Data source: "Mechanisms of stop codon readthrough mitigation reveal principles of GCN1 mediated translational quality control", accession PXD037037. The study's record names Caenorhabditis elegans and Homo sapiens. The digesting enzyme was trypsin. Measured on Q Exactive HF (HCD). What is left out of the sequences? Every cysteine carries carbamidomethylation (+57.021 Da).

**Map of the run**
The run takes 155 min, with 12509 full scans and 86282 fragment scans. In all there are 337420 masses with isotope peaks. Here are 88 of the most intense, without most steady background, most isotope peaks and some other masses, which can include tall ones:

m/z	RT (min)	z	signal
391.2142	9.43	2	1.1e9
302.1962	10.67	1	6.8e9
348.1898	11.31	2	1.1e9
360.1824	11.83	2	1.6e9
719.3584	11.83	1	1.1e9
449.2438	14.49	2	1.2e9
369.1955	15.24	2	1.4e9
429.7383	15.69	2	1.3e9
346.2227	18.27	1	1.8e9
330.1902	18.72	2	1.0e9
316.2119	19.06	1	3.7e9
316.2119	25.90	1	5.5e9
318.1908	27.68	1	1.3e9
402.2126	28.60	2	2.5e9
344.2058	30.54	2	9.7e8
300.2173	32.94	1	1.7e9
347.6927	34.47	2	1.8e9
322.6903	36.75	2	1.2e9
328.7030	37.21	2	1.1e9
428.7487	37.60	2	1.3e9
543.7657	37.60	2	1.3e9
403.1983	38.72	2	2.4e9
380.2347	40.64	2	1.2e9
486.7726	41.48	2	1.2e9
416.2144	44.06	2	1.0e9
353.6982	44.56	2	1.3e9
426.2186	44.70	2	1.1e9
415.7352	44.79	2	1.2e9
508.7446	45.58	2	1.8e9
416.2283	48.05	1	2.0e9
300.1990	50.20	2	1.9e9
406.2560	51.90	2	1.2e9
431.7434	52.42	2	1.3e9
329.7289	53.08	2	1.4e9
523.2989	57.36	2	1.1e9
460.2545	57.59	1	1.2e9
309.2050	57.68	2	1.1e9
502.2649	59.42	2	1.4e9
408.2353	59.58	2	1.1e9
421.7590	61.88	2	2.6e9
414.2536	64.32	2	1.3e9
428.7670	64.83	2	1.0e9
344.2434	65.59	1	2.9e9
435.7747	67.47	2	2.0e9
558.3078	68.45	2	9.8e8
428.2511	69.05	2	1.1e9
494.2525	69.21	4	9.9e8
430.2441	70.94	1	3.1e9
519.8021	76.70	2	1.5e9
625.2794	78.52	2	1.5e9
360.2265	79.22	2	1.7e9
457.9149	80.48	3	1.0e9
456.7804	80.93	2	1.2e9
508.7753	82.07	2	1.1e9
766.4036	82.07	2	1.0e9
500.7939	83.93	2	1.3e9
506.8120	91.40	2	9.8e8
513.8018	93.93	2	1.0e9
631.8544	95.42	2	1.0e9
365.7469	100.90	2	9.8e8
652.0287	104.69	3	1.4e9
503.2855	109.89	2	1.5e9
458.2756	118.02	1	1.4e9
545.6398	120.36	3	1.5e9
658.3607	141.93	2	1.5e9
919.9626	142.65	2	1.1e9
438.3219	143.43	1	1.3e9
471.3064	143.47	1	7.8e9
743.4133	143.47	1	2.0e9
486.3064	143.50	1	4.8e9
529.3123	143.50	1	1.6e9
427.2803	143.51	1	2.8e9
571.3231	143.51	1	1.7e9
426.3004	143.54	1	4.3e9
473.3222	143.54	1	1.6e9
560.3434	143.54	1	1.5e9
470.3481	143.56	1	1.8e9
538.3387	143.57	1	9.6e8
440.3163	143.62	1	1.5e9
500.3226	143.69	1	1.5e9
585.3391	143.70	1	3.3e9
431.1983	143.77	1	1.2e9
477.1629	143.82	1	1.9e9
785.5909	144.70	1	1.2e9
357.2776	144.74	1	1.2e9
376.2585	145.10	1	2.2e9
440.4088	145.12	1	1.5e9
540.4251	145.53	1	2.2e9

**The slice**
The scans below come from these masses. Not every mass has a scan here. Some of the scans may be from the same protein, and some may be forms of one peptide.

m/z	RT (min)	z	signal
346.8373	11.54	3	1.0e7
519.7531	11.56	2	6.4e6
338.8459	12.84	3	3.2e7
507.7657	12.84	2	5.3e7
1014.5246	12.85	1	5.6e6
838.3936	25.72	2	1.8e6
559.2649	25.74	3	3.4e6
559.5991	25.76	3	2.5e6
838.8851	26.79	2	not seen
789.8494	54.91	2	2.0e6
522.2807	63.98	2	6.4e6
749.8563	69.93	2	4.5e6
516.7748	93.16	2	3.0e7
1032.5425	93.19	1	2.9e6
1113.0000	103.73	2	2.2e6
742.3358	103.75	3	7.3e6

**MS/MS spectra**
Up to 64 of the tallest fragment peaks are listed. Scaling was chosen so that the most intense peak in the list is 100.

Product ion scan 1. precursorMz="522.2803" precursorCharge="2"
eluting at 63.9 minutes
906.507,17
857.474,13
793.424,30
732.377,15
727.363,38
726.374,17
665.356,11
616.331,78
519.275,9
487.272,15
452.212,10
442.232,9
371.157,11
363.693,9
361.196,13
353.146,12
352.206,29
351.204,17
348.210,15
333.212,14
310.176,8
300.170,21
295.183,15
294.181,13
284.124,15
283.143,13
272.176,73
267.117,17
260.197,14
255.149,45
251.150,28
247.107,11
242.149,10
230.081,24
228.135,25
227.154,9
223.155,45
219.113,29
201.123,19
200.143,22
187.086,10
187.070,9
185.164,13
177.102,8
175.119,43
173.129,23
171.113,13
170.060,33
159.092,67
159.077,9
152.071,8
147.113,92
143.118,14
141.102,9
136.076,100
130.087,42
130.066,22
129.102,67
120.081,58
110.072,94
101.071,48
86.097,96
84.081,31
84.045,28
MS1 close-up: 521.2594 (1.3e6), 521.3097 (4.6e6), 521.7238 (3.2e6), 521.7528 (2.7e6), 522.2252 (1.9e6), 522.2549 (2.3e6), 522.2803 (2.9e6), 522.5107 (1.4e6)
Best candidate: WLQPGESVK
Certainty: confident, 99%
Not ruled out: none close
Ions assigned: y1 at 147.113 | y3 at 333.212 | y5 at 519.275 | y6 at 616.331 | y8 at 857.474 | b2 at 300.170 | y1-H2O at 129.102 | y1-NH3 at 130.087 | y7-H2O at 726.374 | y7-NH3 at 727.363 | y7-H2O^2 at 363.693 | a2 at 272.176 | int PGE at 284.124 | int PGES at 371.157 | Imm-E-H2O at 84.045 | Imm-K-NH3 at 84.081 | Imm-L/I at 86.097 | Imm-Q at 101.071 | Imm-W at 159.092

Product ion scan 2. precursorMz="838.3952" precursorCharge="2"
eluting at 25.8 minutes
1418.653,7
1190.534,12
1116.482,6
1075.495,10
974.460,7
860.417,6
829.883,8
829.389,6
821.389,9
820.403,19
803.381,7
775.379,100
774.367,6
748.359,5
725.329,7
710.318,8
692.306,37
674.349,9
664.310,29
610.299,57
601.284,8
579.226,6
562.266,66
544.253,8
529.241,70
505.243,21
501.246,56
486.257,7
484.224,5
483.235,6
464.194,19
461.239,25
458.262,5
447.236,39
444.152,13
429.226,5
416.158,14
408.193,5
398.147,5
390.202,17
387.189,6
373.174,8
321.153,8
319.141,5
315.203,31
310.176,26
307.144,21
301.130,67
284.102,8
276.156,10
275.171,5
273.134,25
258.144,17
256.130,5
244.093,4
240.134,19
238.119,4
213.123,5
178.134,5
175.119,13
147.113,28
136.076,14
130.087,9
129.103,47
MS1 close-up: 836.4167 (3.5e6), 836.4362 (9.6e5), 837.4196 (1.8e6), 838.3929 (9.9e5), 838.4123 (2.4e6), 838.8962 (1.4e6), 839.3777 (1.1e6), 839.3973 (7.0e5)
Best candidate: KEEVDTNGENVANEK
Certainty: confident, 99%
Not ruled out: none close
Ions assigned: y1 at 147.113 | y2 at 276.156 | y3 at 390.202 | y4 at 461.239 | y6 at 674.349 | y7 at 803.381 | y8 at 860.417 | y9 at 974.460 | y10 at 1075.495 | y11 at 1190.534 | y13 at 1418.653 | b2 at 258.144 | b3 at 387.189 | b4 at 486.257 | b5 at 601.284 | b10 at 1116.482 | y1-H2O at 129.103 | y1-NH3 at 130.087 | y3-NH3 at 373.174 | y10-H2O^2 at 529.241 | b2-H2O at 240.134 | b13-NH3^2 at 692.306 | a4 at 458.262 | precursor-H2O^2 at 829.389 | precursor-NH3^2 at 829.883

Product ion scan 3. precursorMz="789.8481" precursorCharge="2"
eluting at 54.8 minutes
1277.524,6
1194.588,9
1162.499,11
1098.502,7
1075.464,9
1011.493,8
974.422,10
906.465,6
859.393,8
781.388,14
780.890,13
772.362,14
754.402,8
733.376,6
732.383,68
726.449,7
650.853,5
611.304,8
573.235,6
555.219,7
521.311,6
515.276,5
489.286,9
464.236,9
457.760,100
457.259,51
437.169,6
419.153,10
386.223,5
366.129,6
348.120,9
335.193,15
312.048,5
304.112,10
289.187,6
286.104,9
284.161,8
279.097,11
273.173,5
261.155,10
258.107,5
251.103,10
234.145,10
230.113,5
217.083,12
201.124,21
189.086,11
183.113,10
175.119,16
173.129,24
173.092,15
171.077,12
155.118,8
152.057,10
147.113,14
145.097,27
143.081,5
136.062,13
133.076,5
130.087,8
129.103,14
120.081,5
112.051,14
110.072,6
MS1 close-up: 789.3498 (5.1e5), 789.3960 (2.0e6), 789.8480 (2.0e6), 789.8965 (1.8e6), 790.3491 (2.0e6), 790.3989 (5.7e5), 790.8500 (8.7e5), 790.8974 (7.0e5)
Best candidate: LSTDSTDTM[+15.9949]FETSK
Certainty: confident, 99%
Not ruled out: none close
Ions assigned: y1 at 147.113 | y2 at 234.145 | y3 at 335.193 | y4 at 464.236 | y5 at 611.304 | y7 at 859.393 | y8 at 974.422 | y9 at 1075.464 | y10 at 1162.499 | y11 at 1277.524 | b2 at 201.124 | y1-H2O at 129.103 | y1-NH3 at 130.087 | y10-CH4SO at 1098.502 | y10-NH3^2 at 573.235 | b2-H2O at 183.113 | b3-H2O at 284.161 | a2 at 173.129 | int STD-H2O at 286.104 | int STD at 304.112 | Imm-F at 120.081

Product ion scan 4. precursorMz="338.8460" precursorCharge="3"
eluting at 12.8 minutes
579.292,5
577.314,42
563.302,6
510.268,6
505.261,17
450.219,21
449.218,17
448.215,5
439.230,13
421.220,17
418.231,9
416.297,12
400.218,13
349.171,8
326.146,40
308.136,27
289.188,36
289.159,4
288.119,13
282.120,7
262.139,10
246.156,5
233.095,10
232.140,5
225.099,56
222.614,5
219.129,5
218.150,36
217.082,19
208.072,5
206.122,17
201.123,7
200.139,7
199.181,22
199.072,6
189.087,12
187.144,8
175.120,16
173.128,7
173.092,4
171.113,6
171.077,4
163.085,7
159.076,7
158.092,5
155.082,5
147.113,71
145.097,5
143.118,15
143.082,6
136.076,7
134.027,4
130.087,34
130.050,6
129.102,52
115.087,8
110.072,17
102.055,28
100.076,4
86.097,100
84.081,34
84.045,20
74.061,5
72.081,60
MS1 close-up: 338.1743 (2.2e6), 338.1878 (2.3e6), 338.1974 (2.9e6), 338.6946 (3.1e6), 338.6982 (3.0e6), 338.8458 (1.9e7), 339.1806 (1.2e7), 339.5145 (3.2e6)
Best candidate: SHTLASEAAK
Certainty: confident, 99%
Not ruled out: none close
Ions assigned: y1 at 147.113 | y1^2 at 74.061 | y2 at 218.150 | y3 at 289.188 | y3^2 at 145.097 | y4 at 418.231 | y5 at 505.261 | b2 at 225.099 | b3 at 326.146 | b4 at 439.230 | b5 at 510.268 | y1-H2O at 129.102 | y1-NH3 at 130.087 | y2-H2O at 200.139 | y2-NH3 at 201.123 | y4-H2O at 400.218 | b3-H2O at 308.136 | b4-H2O at 421.220 | b6-H2O at 579.292 | int AA-CO at 115.087 | int AA at 143.082 | int AS at 159.076 | int SE-CO at 189.087 | int SE-H2O at 199.072 | int SE at 217.082 | int ASE at 288.119 | Imm-E-H2O at 84.045 | Imm-K-NH3 at 84.081 | Imm-L/I at 86.097 | Imm-E at 102.055 | Imm-H at 110.072

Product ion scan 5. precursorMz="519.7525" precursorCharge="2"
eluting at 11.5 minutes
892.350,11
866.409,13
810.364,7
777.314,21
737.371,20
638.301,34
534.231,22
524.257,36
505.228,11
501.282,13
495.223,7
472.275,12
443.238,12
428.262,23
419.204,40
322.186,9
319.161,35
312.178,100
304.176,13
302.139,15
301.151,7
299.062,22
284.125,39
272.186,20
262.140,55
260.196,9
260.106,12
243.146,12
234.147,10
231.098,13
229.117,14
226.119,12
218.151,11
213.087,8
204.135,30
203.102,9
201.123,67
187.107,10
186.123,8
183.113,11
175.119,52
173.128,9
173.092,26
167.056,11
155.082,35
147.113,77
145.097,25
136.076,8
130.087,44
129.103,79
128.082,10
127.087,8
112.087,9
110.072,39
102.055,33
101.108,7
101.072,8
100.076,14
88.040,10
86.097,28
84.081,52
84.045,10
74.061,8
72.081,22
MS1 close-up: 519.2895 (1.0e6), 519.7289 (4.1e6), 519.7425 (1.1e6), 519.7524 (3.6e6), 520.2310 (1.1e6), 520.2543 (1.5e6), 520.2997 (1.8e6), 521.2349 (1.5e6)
Best candidate: ATEVNPDHR
Certainty: confident, 99%
Not ruled out: none close
Ions assigned: y1 at 175.119 | y2 at 312.178 | y4 at 524.257 | y5 at 638.301 | y6 at 737.371 | y7 at 866.409 | b2 at 173.092 | b2-H2O at 155.082 | b3-H2O at 284.125 | a2 at 145.097 | Imm-V at 72.081 | Imm-T at 74.061 | Imm-E-H2O at 84.045 | Imm-D at 88.040 | Imm-E at 102.055 | Imm-H at 110.072 | Imm-R-NH3 at 112.087

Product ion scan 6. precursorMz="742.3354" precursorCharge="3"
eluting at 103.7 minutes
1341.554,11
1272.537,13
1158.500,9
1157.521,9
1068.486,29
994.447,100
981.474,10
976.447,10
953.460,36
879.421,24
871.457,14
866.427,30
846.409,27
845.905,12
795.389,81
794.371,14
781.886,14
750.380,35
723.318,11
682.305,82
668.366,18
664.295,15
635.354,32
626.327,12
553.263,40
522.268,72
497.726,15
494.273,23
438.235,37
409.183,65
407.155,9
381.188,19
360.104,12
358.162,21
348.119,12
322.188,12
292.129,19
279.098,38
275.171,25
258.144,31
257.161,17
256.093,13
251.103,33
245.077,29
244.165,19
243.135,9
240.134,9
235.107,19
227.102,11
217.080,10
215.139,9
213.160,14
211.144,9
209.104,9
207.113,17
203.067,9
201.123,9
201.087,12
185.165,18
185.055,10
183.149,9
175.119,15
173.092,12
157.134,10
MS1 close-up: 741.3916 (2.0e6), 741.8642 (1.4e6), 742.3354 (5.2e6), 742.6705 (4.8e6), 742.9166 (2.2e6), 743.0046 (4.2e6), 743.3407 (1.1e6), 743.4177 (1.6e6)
Best candidate: AEAHILDEDYDSAIEDYQK
Certainty: confident, 99%
Not ruled out: none close
Ions assigned: y2 at 275.171 | y3 at 438.235 | y4 at 553.263 | y5 at 682.305 | y6 at 795.389 | y7 at 866.427 | y8 at 953.460 | y9 at 1068.486 | b2 at 201.087 | b4 at 409.183 | b5 at 522.268 | b6 at 635.354 | b7 at 750.380 | b8 at 879.421 | b9 at 994.447 | b9^2 at 497.726 | b10 at 1157.521 | b11 at 1272.537 | y2-H2O at 257.161 | y2-NH3 at 258.144 | y5-H2O at 664.295 | b9-H2O at 976.447 | b12-H2O at 1341.554 | a2 at 173.092 | a4 at 381.188 | a5 at 494.273 | int DS-H2O at 185.055 | int DS at 203.067 | int AH at 209.104 | int IE-CO at 215.139 | int DE-CO at 217.080 | int IE at 243.135 | int DE at 245.077 | int DY-CO at 251.103 | int DY at 279.098 | int YQ at 292.129 | int AHI at 322.188 | int LDE at 358.162 | int DED at 360.104 | int DYQ at 407.155

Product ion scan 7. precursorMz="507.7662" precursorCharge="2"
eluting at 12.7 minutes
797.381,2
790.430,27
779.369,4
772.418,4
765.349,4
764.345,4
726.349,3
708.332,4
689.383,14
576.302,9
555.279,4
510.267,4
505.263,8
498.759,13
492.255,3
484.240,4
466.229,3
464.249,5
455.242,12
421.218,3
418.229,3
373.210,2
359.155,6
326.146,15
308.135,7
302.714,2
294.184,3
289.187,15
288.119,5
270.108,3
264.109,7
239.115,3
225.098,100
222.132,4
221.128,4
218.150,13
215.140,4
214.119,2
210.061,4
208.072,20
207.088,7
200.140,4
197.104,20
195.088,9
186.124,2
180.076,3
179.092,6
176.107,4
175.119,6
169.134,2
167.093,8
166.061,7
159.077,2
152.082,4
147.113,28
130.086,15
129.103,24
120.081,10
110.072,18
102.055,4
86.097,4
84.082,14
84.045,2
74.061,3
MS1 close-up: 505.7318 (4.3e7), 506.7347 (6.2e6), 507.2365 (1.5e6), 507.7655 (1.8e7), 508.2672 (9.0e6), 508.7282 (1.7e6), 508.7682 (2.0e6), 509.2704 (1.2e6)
The same neutral mass as scan 4, in a different charge state and at about the same time. Shared peaks include that scan's b2, b3, b5, y1, y2, y3, y4 and y5.
Best candidate: SHTLASEAAK
Certainty: confident, 99%
Not ruled out: none close
Ions assigned: y1 at 147.113 | y2 at 218.150 | y3 at 289.187 | y4 at 418.229 | y5 at 505.263 | y6 at 576.302 | y7 at 689.383 | y8 at 790.430 | y9^2 at 464.249 | b2 at 225.098 | b3 at 326.146 | b5 at 510.267 | b7 at 726.349 | b8 at 797.381 | y1-H2O at 129.103 | y1-NH3 at 130.086 | y2-H2O at 200.140 | y8-H2O at 772.418 | y9-H2O^2 at 455.242 | b2-H2O at 207.088 | b3-H2O at 308.135 | b4-H2O at 421.218 | b5-H2O at 492.255 | b7-H2O at 708.332 | b8-H2O at 779.369 | a2 at 197.104 | precursor-H2O^2 at 498.759 | int AS at 159.077 | int TL at 215.140 | int HT at 239.115 | int ASE-H2O at 270.108 | int ASE at 288.119 | int ASEA at 359.155 | int TLAS at 373.210 | Imm-T at 74.061 | Imm-E-H2O at 84.045 | Imm-K-NH3 at 84.082 | Imm-L/I at 86.097 | Imm-E at 102.055 | Imm-H at 110.072

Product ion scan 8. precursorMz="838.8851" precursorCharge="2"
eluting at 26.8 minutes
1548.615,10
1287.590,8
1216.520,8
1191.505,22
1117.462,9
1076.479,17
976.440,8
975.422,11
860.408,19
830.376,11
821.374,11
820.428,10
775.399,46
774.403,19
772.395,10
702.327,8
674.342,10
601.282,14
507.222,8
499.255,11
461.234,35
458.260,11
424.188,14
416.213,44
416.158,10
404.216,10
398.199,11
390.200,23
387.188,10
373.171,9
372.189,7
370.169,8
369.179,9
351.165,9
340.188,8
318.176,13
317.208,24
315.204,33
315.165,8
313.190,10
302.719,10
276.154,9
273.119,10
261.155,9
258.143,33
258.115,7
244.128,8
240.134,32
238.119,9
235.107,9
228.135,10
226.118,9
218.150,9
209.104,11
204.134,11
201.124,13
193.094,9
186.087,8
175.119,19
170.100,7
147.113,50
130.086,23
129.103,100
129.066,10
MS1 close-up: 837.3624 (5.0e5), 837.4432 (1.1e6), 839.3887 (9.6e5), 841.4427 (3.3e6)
Relative to scan 2, the neutral mass is about 0.98 Da heavier. Recurring here: that scan's b3, b5, y1, y2, y3, y4, y6 and y8. Shifted by that mass: scan 2's b10 to 1117.462, y9 to 975.422, y10 to 1076.479, y11 to 1191.505.
Best candidate: KEEVDTN[+0.9840]GENVANEK
Certainty: confident, 99%
Not ruled out: none close
Ions assigned: y1 at 147.113 | y2 at 276.154 | y3 at 390.200 | y4 at 461.234 | y6 at 674.342 | y8 at 860.408 | y9 at 975.422 | y10 at 1076.479 | y11 at 1191.505 | b2 at 258.143 | b3 at 387.188 | b5 at 601.282 | b6 at 702.327 | b10 at 1117.462 | b11 at 1216.520 | y1-H2O at 129.103 | y1-NH3 at 130.086 | y3-H2O at 372.189 | y3-NH3 at 373.171 | b2-H2O at 240.134 | b3-H2O at 369.179 | precursor-NH3^2 at 830.376

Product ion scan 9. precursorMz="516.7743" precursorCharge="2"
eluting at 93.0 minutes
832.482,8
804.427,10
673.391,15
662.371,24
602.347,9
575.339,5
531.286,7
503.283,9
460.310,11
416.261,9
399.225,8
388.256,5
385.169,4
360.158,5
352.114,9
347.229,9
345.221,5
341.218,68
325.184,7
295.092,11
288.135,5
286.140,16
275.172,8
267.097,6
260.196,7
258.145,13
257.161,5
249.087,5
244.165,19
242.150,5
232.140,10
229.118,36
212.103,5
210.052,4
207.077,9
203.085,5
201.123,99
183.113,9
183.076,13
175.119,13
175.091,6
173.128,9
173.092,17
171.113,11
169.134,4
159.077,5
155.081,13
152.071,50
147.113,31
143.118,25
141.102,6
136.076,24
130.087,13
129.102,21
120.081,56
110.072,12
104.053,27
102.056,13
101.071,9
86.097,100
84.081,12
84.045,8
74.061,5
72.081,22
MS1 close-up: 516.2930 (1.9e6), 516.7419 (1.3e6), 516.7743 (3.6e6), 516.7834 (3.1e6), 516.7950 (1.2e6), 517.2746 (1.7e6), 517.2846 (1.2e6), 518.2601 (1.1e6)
Best candidate: DLMAVDLQK
Certainty: confident, 99%
Not ruled out: none close
Ions assigned: y1 at 147.113 | y2 at 275.172 | y3 at 388.256 | y4 at 503.283 | y5 at 602.347 | y6 at 673.391 | y7 at 804.427 | b2 at 229.118 | b3 at 360.158 | y1-H2O at 129.102 | y1-NH3 at 130.087 | y2-H2O at 257.161 | y2-NH3 at 258.145 | a2 at 201.123 | int AVD at 286.140 | int AVDL at 399.225 | Imm-V at 72.081 | Imm-Q-NH3 at 84.045 | Imm-K-NH3 at 84.081 | Imm-L/I at 86.097 | Imm-Q at 101.071 | Imm-M at 104.053

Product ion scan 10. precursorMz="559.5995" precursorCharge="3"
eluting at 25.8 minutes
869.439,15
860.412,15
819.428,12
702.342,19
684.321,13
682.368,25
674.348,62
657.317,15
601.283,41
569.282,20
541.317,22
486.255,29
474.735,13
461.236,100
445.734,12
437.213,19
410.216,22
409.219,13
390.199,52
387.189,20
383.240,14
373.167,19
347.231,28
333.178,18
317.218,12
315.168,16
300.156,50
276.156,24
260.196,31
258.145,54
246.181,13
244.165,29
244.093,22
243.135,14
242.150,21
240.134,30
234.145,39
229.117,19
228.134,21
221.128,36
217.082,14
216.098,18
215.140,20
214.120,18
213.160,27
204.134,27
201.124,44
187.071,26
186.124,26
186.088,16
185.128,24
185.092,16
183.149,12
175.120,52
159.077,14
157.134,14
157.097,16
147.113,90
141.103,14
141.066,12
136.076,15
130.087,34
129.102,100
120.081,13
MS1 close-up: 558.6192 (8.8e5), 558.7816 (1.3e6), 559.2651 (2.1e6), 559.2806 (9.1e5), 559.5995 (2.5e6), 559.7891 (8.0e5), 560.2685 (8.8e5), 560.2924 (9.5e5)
Best candidate: KEEVDTNGENVANEK as its M+1 isotope
Certainty: confident, 99%
Not ruled out: none close
Ions assigned: y1 at 147.113 | y2 at 276.156 | y3 at 390.199 | y4 at 461.236 | y6 at 674.348 | y8 at 860.412 | b2 at 258.145 | b3 at 387.189 | b4 at 486.255 | b5 at 601.283 | y1-H2O at 129.102 | y1-NH3 at 130.087 | y6-NH3 at 657.317 | b2-H2O at 240.134 | b3-H2O^2 at 185.092 | b6-H2O at 684.321

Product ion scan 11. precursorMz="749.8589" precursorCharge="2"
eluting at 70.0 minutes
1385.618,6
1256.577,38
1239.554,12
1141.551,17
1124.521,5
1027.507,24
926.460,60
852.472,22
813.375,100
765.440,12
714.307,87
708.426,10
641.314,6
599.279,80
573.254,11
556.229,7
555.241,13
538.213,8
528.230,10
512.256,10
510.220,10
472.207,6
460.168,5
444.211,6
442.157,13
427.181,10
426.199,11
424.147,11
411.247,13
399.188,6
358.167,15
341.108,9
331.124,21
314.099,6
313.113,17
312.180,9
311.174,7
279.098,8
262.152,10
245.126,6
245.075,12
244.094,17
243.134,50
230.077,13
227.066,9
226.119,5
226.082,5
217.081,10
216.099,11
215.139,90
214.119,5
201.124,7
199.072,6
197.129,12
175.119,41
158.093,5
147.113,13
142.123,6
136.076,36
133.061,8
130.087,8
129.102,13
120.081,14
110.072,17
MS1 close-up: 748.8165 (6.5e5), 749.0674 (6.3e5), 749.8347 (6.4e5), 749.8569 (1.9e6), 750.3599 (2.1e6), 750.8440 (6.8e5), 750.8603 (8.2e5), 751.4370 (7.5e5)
Best candidate: LEDNTLVDSSYSR
Certainty: confident, 99%
Not ruled out: none close
Ions assigned: y1 at 175.119 | y2 at 262.152 | y5 at 599.279 | y6 at 714.307 | y7 at 813.375 | y8 at 926.460 | y9 at 1027.507 | y10 at 1141.551 | y11 at 1256.577 | y12 at 1385.618 | b2 at 243.134 | b4 at 472.207 | b5 at 573.254 | y1-NH3 at 158.093 | y2-NH3 at 245.126 | y10-NH3 at 1124.521 | y11-NH3 at 1239.554 | b5-H2O at 555.241 | b5-NH3 at 556.229 | a2 at 215.139 | a4 at 444.211 | int NT at 216.099 | int ED-CO at 217.081 | int ED-H2O at 227.066 | int DN at 230.077 | int ED at 245.075 | int DNT-H2O at 313.113 | int DNT at 331.124 | int EDNT at 460.168 | Imm-Y at 136.076

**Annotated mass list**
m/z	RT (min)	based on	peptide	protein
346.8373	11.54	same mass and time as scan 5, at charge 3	ATEVNPDHR	dnj-7
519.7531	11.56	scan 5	ATEVNPDHR	dnj-7
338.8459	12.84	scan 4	SHTLASEAAK	hadb-1
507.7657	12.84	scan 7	SHTLASEAAK	hadb-1
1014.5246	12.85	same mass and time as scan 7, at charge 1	SHTLASEAAK	hadb-1
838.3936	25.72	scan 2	KEEVDTNGENVANEK	adr-1
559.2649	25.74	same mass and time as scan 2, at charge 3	KEEVDTNGENVANEK	adr-1
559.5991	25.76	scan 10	KEEVDTNGENVANEK as its M+1 isotope	adr-1
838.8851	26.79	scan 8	KEEVDTN[+0.9840]GENVANEK	adr-1
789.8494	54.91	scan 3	LSTDSTDTM[+15.9949]FETSK	dnj-7
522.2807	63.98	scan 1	WLQPGESVK	Endo/exonuclease/phosphatase domain-containing protein (O44527)
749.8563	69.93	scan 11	LEDNTLVDSSYSR	fkb-4
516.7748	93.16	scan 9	DLMAVDLQK	hadb-1
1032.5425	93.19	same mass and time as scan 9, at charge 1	DLMAVDLQK	hadb-1
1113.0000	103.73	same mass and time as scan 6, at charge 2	AEAHILDEDYDSAIEDYQK	dnj-7
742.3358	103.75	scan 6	AEAHILDEDYDSAIEDYQK	dnj-7

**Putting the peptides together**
- Scans 3, 5 and 6: 3 peptides of J domain-containing protein (dnj-7, P91189). These scans cover residues 203-216 and 332-359 of its 491 residues.
- Scans 4, 7 and 9: 2 peptides of Probable 3-ketoacyl-CoA thiolase (hadb-1, P34255). These scans cover residues 45-53 and 220-229 of its 448 residues.